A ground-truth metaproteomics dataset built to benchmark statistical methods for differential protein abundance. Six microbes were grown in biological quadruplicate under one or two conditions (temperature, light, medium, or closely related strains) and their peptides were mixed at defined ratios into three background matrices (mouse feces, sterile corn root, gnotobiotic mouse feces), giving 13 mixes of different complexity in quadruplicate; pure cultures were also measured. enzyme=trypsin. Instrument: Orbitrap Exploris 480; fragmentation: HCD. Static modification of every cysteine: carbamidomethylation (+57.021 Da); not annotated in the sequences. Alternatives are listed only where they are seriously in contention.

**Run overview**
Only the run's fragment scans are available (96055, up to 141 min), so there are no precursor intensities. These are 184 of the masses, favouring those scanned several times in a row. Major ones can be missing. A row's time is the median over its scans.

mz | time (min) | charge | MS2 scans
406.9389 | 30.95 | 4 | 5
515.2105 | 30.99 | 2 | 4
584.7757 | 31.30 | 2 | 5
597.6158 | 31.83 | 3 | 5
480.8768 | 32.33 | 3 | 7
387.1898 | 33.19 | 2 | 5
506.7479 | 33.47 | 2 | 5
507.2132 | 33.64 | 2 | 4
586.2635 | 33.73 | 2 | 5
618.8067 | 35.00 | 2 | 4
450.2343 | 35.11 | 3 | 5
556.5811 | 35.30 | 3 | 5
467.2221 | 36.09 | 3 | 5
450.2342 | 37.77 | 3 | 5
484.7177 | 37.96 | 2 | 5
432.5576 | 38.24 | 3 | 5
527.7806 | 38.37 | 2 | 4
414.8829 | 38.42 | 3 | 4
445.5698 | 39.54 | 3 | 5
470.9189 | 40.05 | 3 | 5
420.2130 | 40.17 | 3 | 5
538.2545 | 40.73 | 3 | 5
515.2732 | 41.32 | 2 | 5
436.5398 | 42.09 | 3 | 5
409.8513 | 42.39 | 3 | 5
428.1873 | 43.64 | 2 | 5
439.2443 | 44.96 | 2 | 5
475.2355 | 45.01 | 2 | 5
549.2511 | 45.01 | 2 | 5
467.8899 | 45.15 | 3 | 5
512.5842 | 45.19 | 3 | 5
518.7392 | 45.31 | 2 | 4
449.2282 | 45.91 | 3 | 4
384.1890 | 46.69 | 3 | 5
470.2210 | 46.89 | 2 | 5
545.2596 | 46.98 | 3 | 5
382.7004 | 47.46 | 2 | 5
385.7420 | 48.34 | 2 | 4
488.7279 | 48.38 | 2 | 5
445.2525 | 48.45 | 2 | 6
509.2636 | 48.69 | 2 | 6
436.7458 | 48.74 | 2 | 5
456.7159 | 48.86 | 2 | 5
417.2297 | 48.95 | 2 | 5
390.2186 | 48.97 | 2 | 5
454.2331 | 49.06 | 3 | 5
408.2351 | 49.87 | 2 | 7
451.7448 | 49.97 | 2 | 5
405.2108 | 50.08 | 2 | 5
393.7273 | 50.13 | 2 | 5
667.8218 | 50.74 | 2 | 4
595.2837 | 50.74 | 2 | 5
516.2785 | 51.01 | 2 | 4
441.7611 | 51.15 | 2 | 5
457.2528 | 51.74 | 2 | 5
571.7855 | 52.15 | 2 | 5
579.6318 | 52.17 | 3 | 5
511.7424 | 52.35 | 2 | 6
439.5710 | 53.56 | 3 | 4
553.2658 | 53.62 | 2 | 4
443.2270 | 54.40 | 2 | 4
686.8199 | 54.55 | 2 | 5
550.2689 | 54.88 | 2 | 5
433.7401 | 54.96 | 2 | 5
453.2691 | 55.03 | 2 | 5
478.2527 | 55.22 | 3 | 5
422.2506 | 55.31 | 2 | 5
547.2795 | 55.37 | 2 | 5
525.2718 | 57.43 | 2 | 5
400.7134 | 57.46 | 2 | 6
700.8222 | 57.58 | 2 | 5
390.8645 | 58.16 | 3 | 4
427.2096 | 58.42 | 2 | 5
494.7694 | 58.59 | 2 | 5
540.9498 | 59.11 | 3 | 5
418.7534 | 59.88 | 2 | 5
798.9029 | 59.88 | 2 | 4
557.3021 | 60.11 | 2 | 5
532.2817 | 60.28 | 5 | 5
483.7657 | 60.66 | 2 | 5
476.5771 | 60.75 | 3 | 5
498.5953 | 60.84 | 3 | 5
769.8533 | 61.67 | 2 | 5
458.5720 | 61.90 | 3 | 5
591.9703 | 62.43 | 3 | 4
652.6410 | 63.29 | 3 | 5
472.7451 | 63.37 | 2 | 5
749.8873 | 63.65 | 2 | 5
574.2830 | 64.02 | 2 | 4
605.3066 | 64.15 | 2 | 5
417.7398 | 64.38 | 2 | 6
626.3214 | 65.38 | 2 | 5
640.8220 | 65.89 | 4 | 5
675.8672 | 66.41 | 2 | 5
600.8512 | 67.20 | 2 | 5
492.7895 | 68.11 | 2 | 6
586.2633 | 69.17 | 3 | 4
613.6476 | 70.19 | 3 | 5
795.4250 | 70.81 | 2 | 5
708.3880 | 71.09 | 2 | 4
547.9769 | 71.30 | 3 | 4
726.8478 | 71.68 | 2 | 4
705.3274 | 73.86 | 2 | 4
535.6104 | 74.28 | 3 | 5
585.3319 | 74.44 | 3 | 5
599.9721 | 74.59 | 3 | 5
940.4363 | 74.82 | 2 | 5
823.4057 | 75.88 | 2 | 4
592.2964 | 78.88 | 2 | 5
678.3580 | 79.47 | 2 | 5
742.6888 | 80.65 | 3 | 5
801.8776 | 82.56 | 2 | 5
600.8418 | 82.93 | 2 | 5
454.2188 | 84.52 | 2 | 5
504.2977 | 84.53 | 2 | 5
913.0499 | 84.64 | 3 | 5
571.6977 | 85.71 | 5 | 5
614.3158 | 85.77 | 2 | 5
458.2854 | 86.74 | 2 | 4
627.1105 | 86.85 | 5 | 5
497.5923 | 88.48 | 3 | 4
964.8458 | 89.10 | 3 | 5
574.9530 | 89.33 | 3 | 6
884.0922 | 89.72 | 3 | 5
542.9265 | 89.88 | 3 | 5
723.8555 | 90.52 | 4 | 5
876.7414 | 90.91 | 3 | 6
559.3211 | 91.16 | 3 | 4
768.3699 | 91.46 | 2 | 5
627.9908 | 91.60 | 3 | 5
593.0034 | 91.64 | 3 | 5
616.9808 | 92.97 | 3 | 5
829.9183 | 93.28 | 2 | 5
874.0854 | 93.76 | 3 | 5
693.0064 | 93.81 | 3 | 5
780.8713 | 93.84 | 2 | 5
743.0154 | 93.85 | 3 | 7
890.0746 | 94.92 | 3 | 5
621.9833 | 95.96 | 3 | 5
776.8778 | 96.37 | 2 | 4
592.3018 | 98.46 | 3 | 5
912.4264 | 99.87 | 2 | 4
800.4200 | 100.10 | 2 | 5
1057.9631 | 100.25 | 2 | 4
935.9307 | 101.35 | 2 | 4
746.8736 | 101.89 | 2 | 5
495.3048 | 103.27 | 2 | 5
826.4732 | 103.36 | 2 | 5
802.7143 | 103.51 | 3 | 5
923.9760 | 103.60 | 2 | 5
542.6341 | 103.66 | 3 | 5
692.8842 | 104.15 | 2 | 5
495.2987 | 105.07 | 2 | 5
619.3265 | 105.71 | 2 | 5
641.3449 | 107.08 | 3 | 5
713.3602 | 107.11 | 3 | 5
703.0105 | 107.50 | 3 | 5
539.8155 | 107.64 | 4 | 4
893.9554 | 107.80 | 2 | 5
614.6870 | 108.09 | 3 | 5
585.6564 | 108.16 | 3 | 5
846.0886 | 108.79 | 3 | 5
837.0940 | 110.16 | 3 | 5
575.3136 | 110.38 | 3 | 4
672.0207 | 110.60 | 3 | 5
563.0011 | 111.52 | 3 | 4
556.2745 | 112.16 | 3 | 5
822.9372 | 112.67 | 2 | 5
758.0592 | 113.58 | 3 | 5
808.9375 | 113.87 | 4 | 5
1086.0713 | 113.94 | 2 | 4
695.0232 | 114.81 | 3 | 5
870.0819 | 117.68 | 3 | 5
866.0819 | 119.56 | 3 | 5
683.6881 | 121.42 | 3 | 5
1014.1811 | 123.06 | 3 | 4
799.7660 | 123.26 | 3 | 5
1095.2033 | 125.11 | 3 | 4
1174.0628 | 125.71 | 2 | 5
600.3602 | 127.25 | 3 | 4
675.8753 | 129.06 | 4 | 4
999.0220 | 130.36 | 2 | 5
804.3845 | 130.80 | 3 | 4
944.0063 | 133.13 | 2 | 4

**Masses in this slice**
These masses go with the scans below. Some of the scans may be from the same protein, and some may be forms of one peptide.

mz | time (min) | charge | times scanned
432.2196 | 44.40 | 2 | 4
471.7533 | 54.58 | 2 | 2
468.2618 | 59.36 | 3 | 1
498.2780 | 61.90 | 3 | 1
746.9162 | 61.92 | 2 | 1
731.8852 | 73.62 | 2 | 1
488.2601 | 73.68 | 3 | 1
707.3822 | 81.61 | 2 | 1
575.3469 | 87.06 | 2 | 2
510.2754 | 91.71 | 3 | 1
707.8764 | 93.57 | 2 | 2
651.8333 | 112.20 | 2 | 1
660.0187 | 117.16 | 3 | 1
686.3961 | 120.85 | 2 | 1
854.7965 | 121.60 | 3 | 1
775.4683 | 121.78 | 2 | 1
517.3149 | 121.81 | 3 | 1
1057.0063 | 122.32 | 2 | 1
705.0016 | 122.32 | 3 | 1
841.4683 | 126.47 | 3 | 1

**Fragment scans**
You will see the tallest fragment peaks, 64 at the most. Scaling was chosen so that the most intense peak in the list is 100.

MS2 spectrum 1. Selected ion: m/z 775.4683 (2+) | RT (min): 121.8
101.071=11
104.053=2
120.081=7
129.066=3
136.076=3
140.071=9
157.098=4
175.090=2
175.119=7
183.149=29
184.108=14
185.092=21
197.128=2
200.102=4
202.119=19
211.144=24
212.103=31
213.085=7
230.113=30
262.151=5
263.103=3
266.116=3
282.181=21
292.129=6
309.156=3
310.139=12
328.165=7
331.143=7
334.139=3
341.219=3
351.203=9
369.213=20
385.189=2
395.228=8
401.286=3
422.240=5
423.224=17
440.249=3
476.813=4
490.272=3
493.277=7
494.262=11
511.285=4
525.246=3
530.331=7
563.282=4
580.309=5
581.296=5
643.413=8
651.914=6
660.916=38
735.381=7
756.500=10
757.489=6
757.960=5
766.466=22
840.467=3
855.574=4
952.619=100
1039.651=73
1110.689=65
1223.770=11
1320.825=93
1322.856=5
Marked peaks:
952.619,y8
1320.825,y12
1039.651,y9
1110.689,y10
660.916,y12++
212.103,b2-H2O
230.113,b2
183.149,int PL-CO
211.144,int PL
766.466,p-H2O++
282.181,int PLA
185.092,int SP
369.213,int PLAS
202.119,a2
423.224,b4-NH3
310.139,b3-NH3
1223.770,y11
494.262,b5-NH3
101.071,a1
756.500,y6
643.413,y5
175.119,y1
530.331,y4
213.085,b2-NH3
493.277,b5-H2O
651.914,y12-H2O++
581.296,b6-NH3
422.240,b4-H2O
580.309,b6-H2O
476.813,y8++
511.285,b5
855.574,y7
157.098,int SP-CO
401.286,y3
440.249,b4
309.156,b3-H2O
197.128,int PV
Proposed peptides:
- QTPLASPVLIELLR (almost certain, 99%)
Source protein: Acetyltransferase (RL4295, Q1MBA0, Rhizobium johnstonii)

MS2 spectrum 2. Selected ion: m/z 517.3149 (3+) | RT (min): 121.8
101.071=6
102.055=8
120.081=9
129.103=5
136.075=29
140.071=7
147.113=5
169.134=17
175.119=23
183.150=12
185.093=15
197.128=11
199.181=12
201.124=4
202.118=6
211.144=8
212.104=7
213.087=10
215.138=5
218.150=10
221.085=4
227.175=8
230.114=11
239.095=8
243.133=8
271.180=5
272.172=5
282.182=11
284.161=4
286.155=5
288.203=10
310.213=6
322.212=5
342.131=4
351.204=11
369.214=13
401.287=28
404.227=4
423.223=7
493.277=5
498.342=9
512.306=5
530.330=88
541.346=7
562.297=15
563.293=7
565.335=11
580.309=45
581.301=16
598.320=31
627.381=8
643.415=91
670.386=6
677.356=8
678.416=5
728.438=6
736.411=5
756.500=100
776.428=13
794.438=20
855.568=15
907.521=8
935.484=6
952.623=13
Same neutral mass as scan 1, in a different charge state and at about the same time. Shared peaks include scan 1's b2, y1, y3, y4, y5, y6, y7 and y8.
Marked peaks:
756.500,y6
643.415,y5
530.330,y4
580.309,b6-H2O
598.320,b6
401.287,y3
175.119,y1
794.438,b8
169.134,int PV-CO
185.093,int SP
855.568,y7
369.214,int PLAS
952.623,y8
776.428,b8-H2O
199.181,int LI-CO
183.150,int PL-CO
565.335,int PLASPV
282.182,int PLA
197.128,int PV
230.114,b2
288.203,y2
213.087,b2-NH3
243.133,int IE
227.175,int LI
211.144,int PL
102.055,imm E
677.356,b7-H2O
907.521,b9
212.104,b2-H2O
423.223,b4-NH3
101.071,a1
202.118,a2
310.213,int PVL
493.277,b5-H2O
215.138,int IE-CO
271.180,y2-NH3
322.212,y5++
284.161,int SPV
Proposed peptides:
- QTPLASPVLIELLR (almost certain, 99%)
Source protein: Acetyltransferase (RL4295, Q1MBA0, Rhizobium johnstonii)

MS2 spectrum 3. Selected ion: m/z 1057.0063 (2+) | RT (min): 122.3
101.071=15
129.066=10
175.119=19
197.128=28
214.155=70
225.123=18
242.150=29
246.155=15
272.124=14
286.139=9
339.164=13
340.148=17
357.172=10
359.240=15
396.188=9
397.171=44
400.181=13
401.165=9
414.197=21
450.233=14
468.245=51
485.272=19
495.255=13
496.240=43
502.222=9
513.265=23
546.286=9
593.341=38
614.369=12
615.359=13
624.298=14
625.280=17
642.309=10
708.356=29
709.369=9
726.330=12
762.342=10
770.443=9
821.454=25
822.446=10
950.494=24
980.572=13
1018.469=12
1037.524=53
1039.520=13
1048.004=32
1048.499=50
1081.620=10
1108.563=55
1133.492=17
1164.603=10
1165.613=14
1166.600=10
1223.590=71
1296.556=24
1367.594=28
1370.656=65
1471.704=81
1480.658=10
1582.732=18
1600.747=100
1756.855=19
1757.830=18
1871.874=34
Marked peaks:
1600.747,y14
1471.704,y13
1223.590,y11
214.155,a2
1370.656,y12
1108.563,y10
1037.524,y9
1048.499,p-NH3++
397.171,b4-NH3
496.240,b5-NH3
593.341,y5
1871.874,y17
1048.004,p-H2O++
242.150,b2
821.454,y7
950.494,y8
513.265,b5
414.197,b4
175.119,y1
485.272,a5
1582.732,y14-H2O
225.123,b2-NH3
625.280,b6-NH3
340.148,b3-NH3
101.071,a1
359.240,y3
246.155,y2
272.124,int DGV
624.298,b6-H2O
495.255,b5-H2O
339.164,b3-H2O
726.330,b7-NH3
642.309,b6
357.172,b3
396.188,b4-H2O
286.139,int IDG
401.165,int DGVE
Proposed peptides:
- QIDGVETFDASELDSFLAR (almost certain, 99%)
Source protein: 2-hydroxyacid dehydrogenase (RL0189, Q1MMX4, Rhizobium johnstonii)

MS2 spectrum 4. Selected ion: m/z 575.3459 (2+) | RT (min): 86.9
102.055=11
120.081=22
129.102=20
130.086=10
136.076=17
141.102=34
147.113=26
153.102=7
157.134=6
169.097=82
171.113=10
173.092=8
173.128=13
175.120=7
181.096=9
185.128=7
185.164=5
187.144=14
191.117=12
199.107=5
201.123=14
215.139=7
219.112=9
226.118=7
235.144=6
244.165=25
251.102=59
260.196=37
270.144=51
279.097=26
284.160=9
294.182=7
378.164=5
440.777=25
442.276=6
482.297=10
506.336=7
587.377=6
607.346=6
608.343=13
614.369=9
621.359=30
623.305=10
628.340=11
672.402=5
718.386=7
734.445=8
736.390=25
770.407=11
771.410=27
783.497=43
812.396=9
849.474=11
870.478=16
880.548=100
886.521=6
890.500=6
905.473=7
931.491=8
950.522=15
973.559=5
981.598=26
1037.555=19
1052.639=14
Marked peaks:
880.548,y8
169.097,b2
270.144,b3
783.497,y7
260.196,y2
141.102,a2
621.359,int PPVLVD
981.598,y9
147.113,y1
440.777,y8++
129.102,y1-H2O
1052.639,y10
171.113,int TP-CO
130.086,y1-NH3
482.297,y9-H2O++
181.096,int TP-H2O
173.092,int AT
294.182,int PPV
506.336,int PPVLV
587.377,y5
890.500,b9
199.107,int TP
Proposed peptides:
- PATPPVLVDIK (almost certain, 99%)
Source protein: 2-hydroxyacid dehydrogenase (RL0189, Q1MMX4, Rhizobium johnstonii)
Further peaks fit a co-eluting peptide: ISTLLDM[Oxidation]TLK/2 at m/z 575.82, with b2 201.123, y5 623.305, y6 736.390, y7 849.474, y8 950.522, y9 1037.555

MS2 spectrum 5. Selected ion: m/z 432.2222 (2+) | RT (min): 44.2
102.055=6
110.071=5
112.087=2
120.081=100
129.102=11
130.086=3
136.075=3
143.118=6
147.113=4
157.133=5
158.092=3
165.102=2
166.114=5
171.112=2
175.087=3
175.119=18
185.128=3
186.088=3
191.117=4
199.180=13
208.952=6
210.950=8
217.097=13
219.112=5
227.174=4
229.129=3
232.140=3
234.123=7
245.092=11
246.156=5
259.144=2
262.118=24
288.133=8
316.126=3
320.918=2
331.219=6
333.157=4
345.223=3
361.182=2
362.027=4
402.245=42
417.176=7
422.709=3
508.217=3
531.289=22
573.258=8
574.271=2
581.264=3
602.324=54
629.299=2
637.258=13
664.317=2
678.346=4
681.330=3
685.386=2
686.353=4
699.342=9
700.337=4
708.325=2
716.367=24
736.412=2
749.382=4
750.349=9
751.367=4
Marked peaks:
120.081,imm F
602.324,y6
402.245,y4
716.367,y7
262.118,b2
531.289,y5
175.119,y1
245.092,b2-NH3
699.342,y7-NH3
234.123,a2
143.118,int VA-CO
102.055,imm E
246.156,y2
333.157,b3
158.092,y1-NH3
345.223,y3
186.088,int NA
316.126,b3-NH3
229.129,y2-NH3
171.112,int VA
112.087,imm R-NH3
Proposed peptides:
- FNAEGVAR (almost certain, 99%)
Source protein: 2-hydroxyacid dehydrogenase (RL0189, Q1MMX4, Rhizobium johnstonii)

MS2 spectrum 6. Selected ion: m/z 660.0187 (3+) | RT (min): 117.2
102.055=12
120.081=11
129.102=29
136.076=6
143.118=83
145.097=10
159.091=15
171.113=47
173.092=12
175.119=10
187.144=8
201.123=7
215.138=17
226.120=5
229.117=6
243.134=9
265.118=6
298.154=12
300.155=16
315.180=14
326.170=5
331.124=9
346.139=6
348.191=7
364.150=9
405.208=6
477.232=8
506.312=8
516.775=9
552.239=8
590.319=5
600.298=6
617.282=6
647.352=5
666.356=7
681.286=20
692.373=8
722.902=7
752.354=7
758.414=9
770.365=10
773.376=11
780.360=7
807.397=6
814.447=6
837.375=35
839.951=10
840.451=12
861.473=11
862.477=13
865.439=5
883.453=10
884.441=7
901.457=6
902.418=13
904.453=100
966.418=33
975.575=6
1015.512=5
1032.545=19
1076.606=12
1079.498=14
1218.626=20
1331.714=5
Marked peaks:
904.453,y8
143.118,a2
171.113,b2
1218.626,y10
1032.545,y9
300.155,b3
159.091,imm W
315.180,int WK
102.055,imm E
840.451,y14++ M+1
120.081,imm F
839.951,y14++
175.119,y1
758.414,y13++
364.150,int EYA
516.775,y9++
692.373,y6
506.312,y4
477.232,int EYAL
666.356,y11++
348.191,int YAL
201.123,int VE-CO
722.902,y12++
136.076,imm Y
229.117,int VE
346.139,int EYA-H2O
807.397,y7
1015.512,y9-NH3
1331.714,y11
Proposed peptides:
- AVEYALLWKPDADLFAR (almost certain, 99%)
Source protein: 2-hydroxyacid dehydrogenase (RL0189, Q1MMX4, Rhizobium johnstonii)
Further peaks fit a co-eluting peptide: ATADAGLSTLIEGVEM[Oxidation]TER/3 at m/z 660.66, with b2 173.092, y3 405.208, b7 600.298, y5 681.286, y6 780.360, y7 837.375, b10 901.457, y8 966.418, y9 1079.498

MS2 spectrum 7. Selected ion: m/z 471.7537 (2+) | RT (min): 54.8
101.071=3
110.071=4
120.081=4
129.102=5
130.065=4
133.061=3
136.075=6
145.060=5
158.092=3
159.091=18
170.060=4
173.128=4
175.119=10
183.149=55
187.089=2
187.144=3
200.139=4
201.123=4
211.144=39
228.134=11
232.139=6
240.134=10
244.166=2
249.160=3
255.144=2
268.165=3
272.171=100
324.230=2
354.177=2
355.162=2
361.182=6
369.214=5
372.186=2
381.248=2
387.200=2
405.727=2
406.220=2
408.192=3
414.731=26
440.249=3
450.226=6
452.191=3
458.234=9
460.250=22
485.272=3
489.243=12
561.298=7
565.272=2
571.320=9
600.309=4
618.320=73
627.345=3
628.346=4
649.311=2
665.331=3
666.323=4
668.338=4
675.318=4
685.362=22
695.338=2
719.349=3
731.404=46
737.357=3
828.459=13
Marked peaks:
272.171,y2
685.362,y6
240.134,b3-H2O
175.119,y1
458.234,y4
571.320,y5
145.060,b2
668.338,y6-NH3
485.272,b5
158.092,y1-NH3
255.144,y2-NH3
355.162,b4-NH3
354.177,b4-H2O
372.186,b4
387.200,y3
Proposed peptides:
- GSINLADPR (almost certain, 99%)
Source protein: 2-hydroxyacid dehydrogenase (RL0189, Q1MMX4, Rhizobium johnstonii)
Further peaks fit a co-eluting peptide: LPIGTPTSR/2 at m/z 471.27, with b2 211.144, b3 324.230, b4 381.248, y4 460.250, y5 561.298, y6 618.320, y7 731.404, y8 828.459

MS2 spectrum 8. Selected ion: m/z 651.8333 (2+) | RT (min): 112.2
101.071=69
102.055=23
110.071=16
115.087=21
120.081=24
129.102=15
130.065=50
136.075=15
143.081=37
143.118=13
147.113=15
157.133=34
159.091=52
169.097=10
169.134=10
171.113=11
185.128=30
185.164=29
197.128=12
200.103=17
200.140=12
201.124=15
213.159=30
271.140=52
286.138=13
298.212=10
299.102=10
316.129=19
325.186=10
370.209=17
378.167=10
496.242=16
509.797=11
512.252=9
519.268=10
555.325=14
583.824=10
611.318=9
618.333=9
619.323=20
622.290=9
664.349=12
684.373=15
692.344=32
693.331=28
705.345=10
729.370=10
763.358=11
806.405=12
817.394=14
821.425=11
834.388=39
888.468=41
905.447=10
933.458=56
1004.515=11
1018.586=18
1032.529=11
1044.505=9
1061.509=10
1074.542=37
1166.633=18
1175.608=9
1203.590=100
Marked peaks: -
Proposed peptides: no reliable match

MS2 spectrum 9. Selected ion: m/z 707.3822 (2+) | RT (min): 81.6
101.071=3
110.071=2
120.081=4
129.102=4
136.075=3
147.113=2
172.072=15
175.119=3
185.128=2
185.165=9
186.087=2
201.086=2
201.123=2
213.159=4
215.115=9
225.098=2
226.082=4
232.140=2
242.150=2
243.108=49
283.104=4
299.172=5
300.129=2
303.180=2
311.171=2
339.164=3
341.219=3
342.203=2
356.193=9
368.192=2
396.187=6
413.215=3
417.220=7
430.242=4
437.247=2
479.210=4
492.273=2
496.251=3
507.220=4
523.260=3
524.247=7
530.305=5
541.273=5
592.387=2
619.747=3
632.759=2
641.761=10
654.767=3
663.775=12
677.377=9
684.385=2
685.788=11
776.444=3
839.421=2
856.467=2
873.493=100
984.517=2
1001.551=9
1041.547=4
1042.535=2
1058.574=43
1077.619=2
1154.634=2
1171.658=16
Marked peaks:
873.493,y8
243.108,b3
1058.574,y10
1171.658,y11
172.072,b2
356.193,b4
1001.551,y9
677.377,y6
215.115,a3
417.220,y4
524.247,b6-NH3
396.187,b5-NH3
299.172,int LGQ
541.273,b6
530.305,y5
1041.547,y10-NH3
120.081,imm F
226.082,b3-NH3
175.119,y1
413.215,b5
101.071,imm Q
776.444,y7
523.260,b6-H2O
339.164,b4-NH3
984.517,y9-NH3
856.467,y8-NH3
186.087,int GQ
303.180,y3
437.247,y8++
1154.634,y11-NH3
185.128,int AL
232.140,y2
225.098,b3-H2O
242.150,int GAL
Proposed peptides:
- NGALGQPVFINAGR (almost certain, 99%)
Source protein: 2-hydroxyacid dehydrogenase (RL0189, Q1MMX4, Rhizobium johnstonii)

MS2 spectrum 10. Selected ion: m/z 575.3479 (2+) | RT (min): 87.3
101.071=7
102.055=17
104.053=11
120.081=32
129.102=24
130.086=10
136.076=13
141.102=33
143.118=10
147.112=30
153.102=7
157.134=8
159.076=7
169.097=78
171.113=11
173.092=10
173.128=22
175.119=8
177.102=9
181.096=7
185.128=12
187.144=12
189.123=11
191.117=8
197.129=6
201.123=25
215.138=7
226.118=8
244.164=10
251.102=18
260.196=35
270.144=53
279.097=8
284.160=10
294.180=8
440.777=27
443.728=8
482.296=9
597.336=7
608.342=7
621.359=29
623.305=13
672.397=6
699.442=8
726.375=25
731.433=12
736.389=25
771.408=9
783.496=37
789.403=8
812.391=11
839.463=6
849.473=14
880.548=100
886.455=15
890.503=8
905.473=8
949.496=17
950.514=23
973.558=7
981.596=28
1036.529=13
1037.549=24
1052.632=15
Same precursor as scan 4 and at about the same time. The peaks in common include that scan's b9, y1, y2, y7, y8, y8++, y9 and y10.
Marked peaks:
880.548,y8
169.097,b2
270.144,b3
783.496,y7
260.196,y2
141.102,a2
147.112,y1
621.359,int PPVLVD
981.596,y9
440.777,y8++
129.102,y1-H2O
1052.632,y10
173.092,int AT
130.086,y1-NH3
482.296,y9-H2O++
294.180,int PPV
890.503,b9
197.129,int PV
Proposed peptides:
- PATPPVLVDIK (almost certain, 99%)
Source protein: 2-hydroxyacid dehydrogenase (RL0189, Q1MMX4, Rhizobium johnstonii)
Further peaks fit a co-eluting peptide: ISTLLDM[Oxidation]TLK/2 at m/z 575.82, with b2 201.123, y5 623.305, y6 736.389, y7 849.473, y8 950.514, y9 1037.549

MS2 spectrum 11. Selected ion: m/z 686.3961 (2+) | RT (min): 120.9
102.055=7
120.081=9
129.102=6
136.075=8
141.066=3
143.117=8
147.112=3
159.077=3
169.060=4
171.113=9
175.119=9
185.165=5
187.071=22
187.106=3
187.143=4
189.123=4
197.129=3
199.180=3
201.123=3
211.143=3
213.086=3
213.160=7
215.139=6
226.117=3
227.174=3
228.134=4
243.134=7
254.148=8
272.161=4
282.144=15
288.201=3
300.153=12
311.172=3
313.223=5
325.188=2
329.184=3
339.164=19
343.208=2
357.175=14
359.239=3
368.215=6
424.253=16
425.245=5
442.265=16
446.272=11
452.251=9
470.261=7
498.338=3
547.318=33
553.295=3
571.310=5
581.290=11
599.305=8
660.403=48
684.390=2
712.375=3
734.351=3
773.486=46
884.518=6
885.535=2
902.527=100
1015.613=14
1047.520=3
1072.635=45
Marked peaks:
902.527,y8
660.403,y6
773.486,y7
1072.635,y10
547.318,y5
187.071,b2
339.164,b4-H2O
442.265,a5
282.144,b3-H2O
1015.613,y9
357.175,b4
300.153,b3
581.290,b6-H2O
446.272,y4
452.251,b5-H2O
175.119,y1
171.113,int GL
599.305,b6
143.117,int GL-CO
102.055,a1
470.261,b5
243.134,int IE
884.518,y8-H2O
215.139,int LT
571.310,a6
169.060,b2-H2O
272.161,a3
228.134,int GLG
187.143,int LT-CO
197.129,int LT-H2O
359.239,y3
288.201,y2
159.077,a2
199.180,int IL-CO
227.174,int IL
329.184,a4
Proposed peptides:
- EGLGIEILTSALR (almost certain, 99%)
Source protein: Acetyltransferase (RL4295, Q1MBA0, Rhizobium johnstonii)

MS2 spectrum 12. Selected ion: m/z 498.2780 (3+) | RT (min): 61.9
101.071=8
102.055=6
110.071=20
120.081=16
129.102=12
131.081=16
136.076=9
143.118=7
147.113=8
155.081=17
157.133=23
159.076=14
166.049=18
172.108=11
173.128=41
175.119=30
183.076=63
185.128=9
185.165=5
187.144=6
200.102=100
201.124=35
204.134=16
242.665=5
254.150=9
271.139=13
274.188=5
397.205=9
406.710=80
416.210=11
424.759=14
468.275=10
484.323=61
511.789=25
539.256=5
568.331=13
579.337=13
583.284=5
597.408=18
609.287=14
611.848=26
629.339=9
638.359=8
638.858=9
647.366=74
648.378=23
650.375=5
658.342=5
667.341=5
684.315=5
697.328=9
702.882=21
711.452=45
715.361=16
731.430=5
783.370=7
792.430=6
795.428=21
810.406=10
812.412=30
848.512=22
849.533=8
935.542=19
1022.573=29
Marked peaks:
200.102,b2
647.366,y12++
183.076,b2-NH3
484.323,y4
711.452,y6
173.128,int SI-CO
201.124,int SI
175.119,y1
1022.573,y9
611.848,y11++
511.789,y9++
848.512,y7
702.882,y13-NH3++
110.071,imm H
935.542,y8
597.408,y5
131.081,int AS-CO
159.076,int AS
424.759,y7++
568.331,y10++
271.139,b3
172.108,a2
468.275,y8++
638.858,y12-NH3++
638.359,y12-H2O++
101.071,imm Q
274.188,y2
242.665,y4++
Proposed peptides:
- AQASISSHNLPLVR (almost certain, 99%)
Source protein: Acetyltransferase (RL4295, Q1MBA0, Rhizobium johnstonii)

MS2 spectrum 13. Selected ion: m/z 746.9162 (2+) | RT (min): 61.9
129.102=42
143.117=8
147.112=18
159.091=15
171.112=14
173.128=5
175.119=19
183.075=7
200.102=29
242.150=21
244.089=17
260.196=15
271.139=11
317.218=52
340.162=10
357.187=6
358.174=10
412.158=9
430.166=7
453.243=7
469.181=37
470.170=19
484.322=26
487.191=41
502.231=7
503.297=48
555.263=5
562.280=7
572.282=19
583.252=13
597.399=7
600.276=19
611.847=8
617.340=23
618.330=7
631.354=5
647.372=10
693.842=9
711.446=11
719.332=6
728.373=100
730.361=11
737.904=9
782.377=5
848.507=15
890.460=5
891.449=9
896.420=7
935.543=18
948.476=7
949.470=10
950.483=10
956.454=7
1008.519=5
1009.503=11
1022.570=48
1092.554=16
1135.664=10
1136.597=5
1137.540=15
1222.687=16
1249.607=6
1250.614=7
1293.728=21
The same neutral mass as scan 12, in a different charge state and at about the same time. Recurring here: scan 12's y1, y4, y6, y7, y8, y9, y11++ and y12++.
Marked peaks:
1022.570,y9
200.102,b2
484.322,y4
1293.728,y12
175.119,y1
935.543,y8
1222.687,y11
848.507,y7
271.139,b3
711.446,y6
1009.503,b10
1135.664,y10
340.162,b4-H2O
647.372,y12++
358.174,b4
737.904,p-H2O++
611.847,y11++
453.243,b5-H2O
896.420,b9
183.075,b2-NH3
782.377,b8
Proposed peptides:
- AQASISSHNLPLVR (almost certain, 99%)
Source protein: Acetyltransferase (RL4295, Q1MBA0, Rhizobium johnstonii)

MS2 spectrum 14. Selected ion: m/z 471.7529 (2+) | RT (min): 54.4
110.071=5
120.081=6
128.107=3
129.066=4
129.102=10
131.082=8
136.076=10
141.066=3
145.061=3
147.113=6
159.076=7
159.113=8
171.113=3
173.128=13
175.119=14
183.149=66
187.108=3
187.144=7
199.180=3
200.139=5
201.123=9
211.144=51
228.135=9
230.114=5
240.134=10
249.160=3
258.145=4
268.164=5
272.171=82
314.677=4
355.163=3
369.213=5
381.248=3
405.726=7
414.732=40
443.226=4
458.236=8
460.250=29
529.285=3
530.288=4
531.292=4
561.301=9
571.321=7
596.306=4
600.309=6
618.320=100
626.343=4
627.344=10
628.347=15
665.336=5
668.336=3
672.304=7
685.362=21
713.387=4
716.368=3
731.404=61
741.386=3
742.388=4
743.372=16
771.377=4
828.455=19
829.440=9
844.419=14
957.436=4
The same precursor as scan 7 and at about the same time. The peaks in common include scan 7's b2, y1, y2, y4, y5 and y6.
Marked peaks:
272.171,y2
685.362,y6
175.119,y1
240.134,b3-H2O
458.236,y4
571.321,y5
258.145,b3
145.061,b2
668.336,y6-NH3
355.163,b4-NH3
Proposed peptides:
- GSINLADPR (almost certain, 99%)
Source protein: 2-hydroxyacid dehydrogenase (RL0189, Q1MMX4, Rhizobium johnstonii)
Further peaks fit a co-eluting peptide: LPIGTPTSR/2 at m/z 471.27, with b2 211.144, b4 381.248, y4 460.250, y5 561.301, y6 618.320, y7 731.404, y8 828.455

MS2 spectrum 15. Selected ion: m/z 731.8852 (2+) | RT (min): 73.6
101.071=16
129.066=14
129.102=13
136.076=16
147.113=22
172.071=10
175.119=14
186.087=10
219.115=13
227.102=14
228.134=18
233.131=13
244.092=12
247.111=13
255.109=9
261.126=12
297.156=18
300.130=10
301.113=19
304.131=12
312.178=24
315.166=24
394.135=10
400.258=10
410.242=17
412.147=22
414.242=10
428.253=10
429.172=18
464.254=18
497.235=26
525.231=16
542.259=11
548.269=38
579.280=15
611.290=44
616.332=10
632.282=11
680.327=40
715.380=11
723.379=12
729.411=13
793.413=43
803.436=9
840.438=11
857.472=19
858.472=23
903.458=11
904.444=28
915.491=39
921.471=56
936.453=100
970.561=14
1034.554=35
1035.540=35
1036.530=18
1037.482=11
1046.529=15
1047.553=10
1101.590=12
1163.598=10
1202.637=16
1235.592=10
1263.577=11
Marked peaks:
936.453,y8
611.290,y5
312.178,y2
315.166,b3
228.134,b2
297.156,b3-H2O
410.242,b4-H2O
175.119,y1
723.379,p-NH3++
428.253,b4
400.258,a4
Proposed peptides:
- LNSIVPLDPSDHR (almost certain, 99%)
Source protein: Acetyltransferase (RL4295, Q1MBA0, Rhizobium johnstonii)
Further peaks fit a co-eluting peptide: GAGNEIQLTDGM[Oxidation]LK/2 at m/z 731.86, with b2 129.066, y1 147.113, b3 186.087, b4 300.130, b5 429.172, y4 464.254, b6 542.259, y5 579.280, y6 680.327, y7 793.413, y8 921.471, y9 1034.554, y10 1163.598

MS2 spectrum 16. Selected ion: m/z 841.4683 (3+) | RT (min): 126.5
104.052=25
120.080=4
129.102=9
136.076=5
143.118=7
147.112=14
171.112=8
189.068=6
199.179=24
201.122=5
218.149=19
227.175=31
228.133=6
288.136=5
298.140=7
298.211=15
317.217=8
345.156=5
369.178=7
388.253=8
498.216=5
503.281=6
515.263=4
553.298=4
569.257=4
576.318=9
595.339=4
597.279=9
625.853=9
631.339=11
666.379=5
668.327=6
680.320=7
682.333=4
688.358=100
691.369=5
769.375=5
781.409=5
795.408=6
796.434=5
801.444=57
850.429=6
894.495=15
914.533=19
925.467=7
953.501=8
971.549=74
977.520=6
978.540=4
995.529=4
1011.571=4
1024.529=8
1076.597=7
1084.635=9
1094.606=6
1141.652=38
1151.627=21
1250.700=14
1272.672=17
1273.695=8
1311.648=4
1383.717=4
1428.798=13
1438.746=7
Marked peaks:
688.358,y7
971.549,y10
801.444,y8
1141.652,y12
227.175,b2
104.052,imm M
199.179,a2
1151.627,b12
218.149,y2
914.533,y9
894.495,b9
298.211,b3
1250.700,b13
147.112,y1
1428.798,y15
631.339,y6
1084.635,y11
129.102,y1-H2O
171.112,int GL
317.217,y3
388.253,y4
369.178,int APEA
143.118,int GL-CO
1076.597,b11-H2O
298.140,int APE
1438.746,b15
977.520,b10-H2O
503.281,y5
228.133,int GLG
189.068,int MG
1094.606,b11
201.122,y2-NH3
345.156,int GVMG
498.216,int PEAAE
288.136,int GVM
666.379,b7
595.339,b6
995.529,b10
Proposed peptides:
- LIAPEAAEVTVGVMGLGILGQDAVAK (almost certain, 99%)
Source protein: 2-hydroxyacid dehydrogenase (RL0189, Q1MMX4, Rhizobium johnstonii)

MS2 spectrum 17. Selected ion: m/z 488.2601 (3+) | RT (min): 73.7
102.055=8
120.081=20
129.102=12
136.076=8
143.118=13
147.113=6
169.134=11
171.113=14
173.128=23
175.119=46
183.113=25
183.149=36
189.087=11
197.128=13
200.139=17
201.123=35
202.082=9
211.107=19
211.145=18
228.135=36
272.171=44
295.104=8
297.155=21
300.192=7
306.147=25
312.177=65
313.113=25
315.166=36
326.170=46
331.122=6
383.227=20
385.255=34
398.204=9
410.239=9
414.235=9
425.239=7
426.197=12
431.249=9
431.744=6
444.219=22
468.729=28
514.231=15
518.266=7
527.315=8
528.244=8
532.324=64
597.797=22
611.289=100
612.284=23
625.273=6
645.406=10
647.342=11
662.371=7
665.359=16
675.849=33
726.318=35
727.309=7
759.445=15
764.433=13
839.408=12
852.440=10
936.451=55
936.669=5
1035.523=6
The same neutral mass as scan 15, in a different charge state and at about the same time. The peaks in common include scan 15's b2, b3, y1, y2, y5 and y8.
Marked peaks:
611.289,y5
312.177,y2
936.451,y8
326.170,int PLD
175.119,y1
315.166,b3
183.149,int PL-CO
228.135,b2
201.123,int SI
726.318,y6
468.729,y8++
183.113,int SI-H2O
306.147,y5++
173.128,int SI-CO
297.155,b3-H2O
211.107,b2-NH3
211.145,int PL
200.139,a2
514.231,y4
197.128,int VP
839.408,y7
169.134,int VP-CO
414.235,int NSIV
202.082,int NS
410.239,b4-H2O
527.315,b5
300.192,int SIV
425.239,int VPLD
518.266,y9++
1035.523,y9
Proposed peptides:
- LNSIVPLDPSDHR (almost certain, 99%)
Source protein: Acetyltransferase (RL4295, Q1MBA0, Rhizobium johnstonii)
Further peaks fit a co-eluting peptide: ESNLFIPR/2 at m/z 488.27, with y2 272.171, b3 331.122, y3 385.255, y4 532.324, y5 645.406, y6 759.445

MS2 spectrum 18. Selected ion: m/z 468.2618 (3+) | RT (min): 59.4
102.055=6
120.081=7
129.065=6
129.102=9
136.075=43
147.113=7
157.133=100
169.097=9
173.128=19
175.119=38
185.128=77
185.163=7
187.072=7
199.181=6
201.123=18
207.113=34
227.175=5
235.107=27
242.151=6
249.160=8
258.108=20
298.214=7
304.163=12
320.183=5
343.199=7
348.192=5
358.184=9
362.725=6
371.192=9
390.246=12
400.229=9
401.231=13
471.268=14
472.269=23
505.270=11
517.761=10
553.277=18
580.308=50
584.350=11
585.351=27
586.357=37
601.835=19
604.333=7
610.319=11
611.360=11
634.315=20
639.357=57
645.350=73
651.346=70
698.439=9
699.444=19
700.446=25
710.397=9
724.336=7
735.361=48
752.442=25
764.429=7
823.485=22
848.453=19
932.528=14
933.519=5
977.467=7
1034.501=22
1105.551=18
Marked peaks:
645.350,y11++
651.346,y5
639.357,b6
580.308,y4
136.075,imm Y
175.119,y1
752.442,b7
823.485,b8
634.315,y5-NH3
173.128,a2
601.835,y10++
201.123,b2
471.268,b4
932.528,y8
304.163,y2
611.360,a6
358.184,int SNR
298.214,int IAL
764.429,y6
102.055,imm E
320.183,b6++
348.192,int ALY
Proposed peptides:
- LSNRPAIALYER (almost certain, 99%)
Source protein: Acetyltransferase (RL4295, Q1MBA0, Rhizobium johnstonii)

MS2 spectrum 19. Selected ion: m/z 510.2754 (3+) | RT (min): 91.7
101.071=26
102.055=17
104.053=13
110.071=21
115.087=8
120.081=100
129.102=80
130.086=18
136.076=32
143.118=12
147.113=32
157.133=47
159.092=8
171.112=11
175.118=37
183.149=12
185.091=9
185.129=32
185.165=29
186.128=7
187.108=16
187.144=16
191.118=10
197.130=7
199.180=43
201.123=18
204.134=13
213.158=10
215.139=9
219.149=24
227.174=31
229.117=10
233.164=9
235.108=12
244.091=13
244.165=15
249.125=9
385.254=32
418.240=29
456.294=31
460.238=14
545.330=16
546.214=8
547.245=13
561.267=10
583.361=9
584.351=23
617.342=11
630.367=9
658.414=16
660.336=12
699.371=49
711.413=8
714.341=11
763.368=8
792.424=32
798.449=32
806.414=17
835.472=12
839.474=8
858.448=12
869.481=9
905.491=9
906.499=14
Marked peaks:
120.081,imm F
699.371,y6
175.118,y1
385.254,y3
798.449,y7
456.294,y4
101.071,imm Q
219.149,a2
584.351,y5
547.245,b5
660.336,b6
714.341,b7-NH3
869.481,y8
Proposed peptides:
- FVDANLAVDQAPLR (almost certain, 99%)
Source protein: Acetyltransferase (RL4295, Q1MBA0, Rhizobium johnstonii)

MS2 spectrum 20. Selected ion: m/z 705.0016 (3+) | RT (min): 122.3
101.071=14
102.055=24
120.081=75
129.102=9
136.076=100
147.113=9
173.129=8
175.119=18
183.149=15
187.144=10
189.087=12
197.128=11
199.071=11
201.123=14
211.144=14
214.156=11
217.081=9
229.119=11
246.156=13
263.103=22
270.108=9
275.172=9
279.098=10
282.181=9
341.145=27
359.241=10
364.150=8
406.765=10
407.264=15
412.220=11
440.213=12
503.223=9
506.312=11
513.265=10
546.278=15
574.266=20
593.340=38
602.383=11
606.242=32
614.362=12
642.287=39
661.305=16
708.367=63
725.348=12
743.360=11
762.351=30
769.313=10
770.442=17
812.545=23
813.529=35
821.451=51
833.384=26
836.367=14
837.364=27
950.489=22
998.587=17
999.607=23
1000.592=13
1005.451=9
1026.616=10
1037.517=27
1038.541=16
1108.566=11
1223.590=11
Same neutral mass as scan 3, in a different charge state and at about the same time. The peaks in common include that scan's y2, y3, y5, y7, y8, y9, y10 and y11.
Marked peaks:
120.081,imm F
708.367,y6
821.451,y7
593.340,y5
1037.517,y9
102.055,imm E
950.489,y8
175.119,y1
546.278,y10-NH3++
101.071,a1
246.156,y2
725.348,b7-H2O
214.156,a2
1108.566,y10
1223.590,y11
743.360,b7
506.312,y4
359.241,y3
513.265,b5
1005.451,b9
364.150,int TFD
Proposed peptides:
- QIDGVETFDASELDSFLAR (highly likely, 90%)
Source protein: 2-hydroxyacid dehydrogenase (RL0189, Q1MMX4, Rhizobium johnstonii)
Further peaks fit a co-eluting peptide: VM[Oxidation]QQAFDYLDAPILTIAGK/3 at m/z 704.03, with y1 147.113, y3 275.172, b5 574.266, y6 602.383, y10 998.587

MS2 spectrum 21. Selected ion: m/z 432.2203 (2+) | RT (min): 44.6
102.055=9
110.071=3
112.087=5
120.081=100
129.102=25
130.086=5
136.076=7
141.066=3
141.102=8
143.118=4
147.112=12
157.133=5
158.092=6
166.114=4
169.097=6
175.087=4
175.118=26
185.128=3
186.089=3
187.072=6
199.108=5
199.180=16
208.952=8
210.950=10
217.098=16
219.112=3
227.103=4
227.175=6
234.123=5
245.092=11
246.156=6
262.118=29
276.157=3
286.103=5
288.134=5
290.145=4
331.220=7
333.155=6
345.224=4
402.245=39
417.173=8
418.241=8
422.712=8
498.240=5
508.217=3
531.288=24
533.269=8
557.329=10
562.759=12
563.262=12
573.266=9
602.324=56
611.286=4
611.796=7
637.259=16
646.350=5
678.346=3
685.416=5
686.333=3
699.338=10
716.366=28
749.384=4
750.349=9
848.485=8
The same precursor as scan 5 and at about the same time. Shared peaks include scan 5's b3, y1, y2, y3, y4, y5, y6 and y7.
Marked peaks:
120.081,imm F
602.324,y6
402.245,y4
262.118,b2
716.366,y7
175.118,y1
531.288,y5
245.092,b2-NH3
699.338,y7-NH3
102.055,imm E
246.156,y2
158.092,y1-NH3
333.155,b3
187.072,int EG
234.123,a2
112.087,imm R-NH3
345.224,y3
Proposed peptides:
- FNAEGVAR (almost certain, 99%)
Source protein: 2-hydroxyacid dehydrogenase (RL0189, Q1MMX4, Rhizobium johnstonii)

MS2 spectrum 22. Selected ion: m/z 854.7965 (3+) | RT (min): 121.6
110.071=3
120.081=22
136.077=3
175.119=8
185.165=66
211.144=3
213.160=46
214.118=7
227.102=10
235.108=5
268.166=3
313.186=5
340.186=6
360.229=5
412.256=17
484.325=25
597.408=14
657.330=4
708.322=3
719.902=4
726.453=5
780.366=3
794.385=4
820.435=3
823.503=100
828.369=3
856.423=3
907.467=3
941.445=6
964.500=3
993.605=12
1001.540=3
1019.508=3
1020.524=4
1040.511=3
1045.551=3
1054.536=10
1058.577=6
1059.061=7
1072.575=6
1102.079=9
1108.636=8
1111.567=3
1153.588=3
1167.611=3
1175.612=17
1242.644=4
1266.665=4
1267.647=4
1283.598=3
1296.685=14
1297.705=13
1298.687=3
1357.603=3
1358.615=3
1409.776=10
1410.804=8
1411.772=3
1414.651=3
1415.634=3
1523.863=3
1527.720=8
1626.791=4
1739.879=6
Marked peaks:
823.503,y7
185.165,a2
213.160,b2
484.325,y4
120.081,imm F
412.256,y7++
1175.612,y23++
597.408,y5
1296.685,y12
993.605,y9
1409.776,y13
227.102,int PE
1102.079,y22++
175.119,y1
1108.636,y10
1058.577,y21++
340.186,int LPE
1739.879,b18
726.453,y6
360.229,b3
235.108,int FS
1626.791,b17
1153.588,b12
1001.540,y19++
1040.511,b11
268.166,int GLP
211.144,int LP
110.071,imm H
Proposed peptides:
- VIFSGGAGVDHIIGMDGLPEIPIVR (almost certain, 99%)
Source protein: 2-hydroxyacid dehydrogenase (RL0189, Q1MMX4, Rhizobium johnstonii)

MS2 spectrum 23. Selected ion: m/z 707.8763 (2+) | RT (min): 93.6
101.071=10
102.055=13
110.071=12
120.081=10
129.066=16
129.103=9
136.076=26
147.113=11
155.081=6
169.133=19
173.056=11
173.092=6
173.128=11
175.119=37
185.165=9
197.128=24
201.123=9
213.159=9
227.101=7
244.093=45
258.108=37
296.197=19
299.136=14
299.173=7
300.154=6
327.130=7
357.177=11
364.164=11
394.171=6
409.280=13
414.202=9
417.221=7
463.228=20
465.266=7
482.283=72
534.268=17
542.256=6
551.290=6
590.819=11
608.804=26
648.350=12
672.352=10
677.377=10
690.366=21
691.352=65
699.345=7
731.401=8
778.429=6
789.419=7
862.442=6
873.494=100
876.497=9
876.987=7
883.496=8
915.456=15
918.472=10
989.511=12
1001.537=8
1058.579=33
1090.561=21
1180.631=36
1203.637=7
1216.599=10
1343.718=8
Against scan 9, this peptide measures about 0.99 Da heavier. The peaks in common include scan 9's y1, y4, y6, y8 and y10. Shifted by that mass: that scan's b2 to 173.056, b3 to 244.093, b4 to 357.177, b5 to 414.202, b6 to 542.256.
Marked peaks:
873.494,y8
244.093,b3
175.119,y1
1058.579,y10
357.177,b4
173.056,b2
101.071,imm Q
120.081,imm F
677.377,y6
414.202,b5
417.221,y4
299.173,int LGQ
542.256,b6
Proposed peptides:
- N[Deamidated]GALGQPVFINAGR (almost certain, 98%)
Source protein: 2-hydroxyacid dehydrogenase (RL0189, Q1MMX4, Rhizobium johnstonii)

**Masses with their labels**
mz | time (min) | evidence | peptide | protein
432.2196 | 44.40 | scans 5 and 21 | FNAEGVAR | 2-hydroxyacid dehydrogenase (Q1MMX4)
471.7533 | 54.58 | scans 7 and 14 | GSINLADPR | 2-hydroxyacid dehydrogenase (Q1MMX4)
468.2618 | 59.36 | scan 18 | LSNRPAIALYER | Acetyltransferase (Q1MBA0)
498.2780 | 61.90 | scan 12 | AQASISSHNLPLVR | Acetyltransferase (Q1MBA0)
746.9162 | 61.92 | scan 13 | AQASISSHNLPLVR | Acetyltransferase (Q1MBA0)
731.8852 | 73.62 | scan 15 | LNSIVPLDPSDHR | Acetyltransferase (Q1MBA0)
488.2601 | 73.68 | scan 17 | LNSIVPLDPSDHR | Acetyltransferase (Q1MBA0)
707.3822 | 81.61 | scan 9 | NGALGQPVFINAGR | 2-hydroxyacid dehydrogenase (Q1MMX4)
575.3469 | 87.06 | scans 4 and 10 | PATPPVLVDIK | 2-hydroxyacid dehydrogenase (Q1MMX4)
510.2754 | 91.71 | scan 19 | FVDANLAVDQAPLR | Acetyltransferase (Q1MBA0)
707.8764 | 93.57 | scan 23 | N[Deamidated]GALGQPVFINAGR | 2-hydroxyacid dehydrogenase (Q1MMX4)
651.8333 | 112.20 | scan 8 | not assigned | -
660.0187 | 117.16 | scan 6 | AVEYALLWKPDADLFAR | 2-hydroxyacid dehydrogenase (Q1MMX4)
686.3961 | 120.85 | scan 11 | EGLGIEILTSALR | Acetyltransferase (Q1MBA0)
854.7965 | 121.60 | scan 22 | VIFSGGAGVDHIIGMDGLPEIPIVR | 2-hydroxyacid dehydrogenase (Q1MMX4)
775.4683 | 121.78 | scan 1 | QTPLASPVLIELLR | Acetyltransferase (Q1MBA0)
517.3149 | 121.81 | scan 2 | QTPLASPVLIELLR | Acetyltransferase (Q1MBA0)
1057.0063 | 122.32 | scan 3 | QIDGVETFDASELDSFLAR | 2-hydroxyacid dehydrogenase (Q1MMX4)
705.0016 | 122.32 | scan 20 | QIDGVETFDASELDSFLAR | 2-hydroxyacid dehydrogenase (Q1MMX4)
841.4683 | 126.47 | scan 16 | LIAPEAAEVTVGVMGLGILGQDAVAK | 2-hydroxyacid dehydrogenase (Q1MMX4)

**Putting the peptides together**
- Scans 1, 2, 11, 12, 13, 15, 17, 18 and 19: 6 peptides of Acetyltransferase (RL4295, Q1MBA0, Rhizobium johnstonii). These scans cover residues 11-24, 58-70, 94-107, 144-157, 212-224 and 240-251 of its 268 residues.
- Scans 3, 4, 5, 6, 7, 9, 10, 14, 16, 20, 21, 22 and 23: 8 peptides of 2-hydroxyacid dehydrogenase (RL0189, Q1MMX4, Rhizobium johnstonii). These scans cover residues 2-20, 30-38, 46-62, 68-92, 132-157, 174-192 and 221-234 of its 319 residues.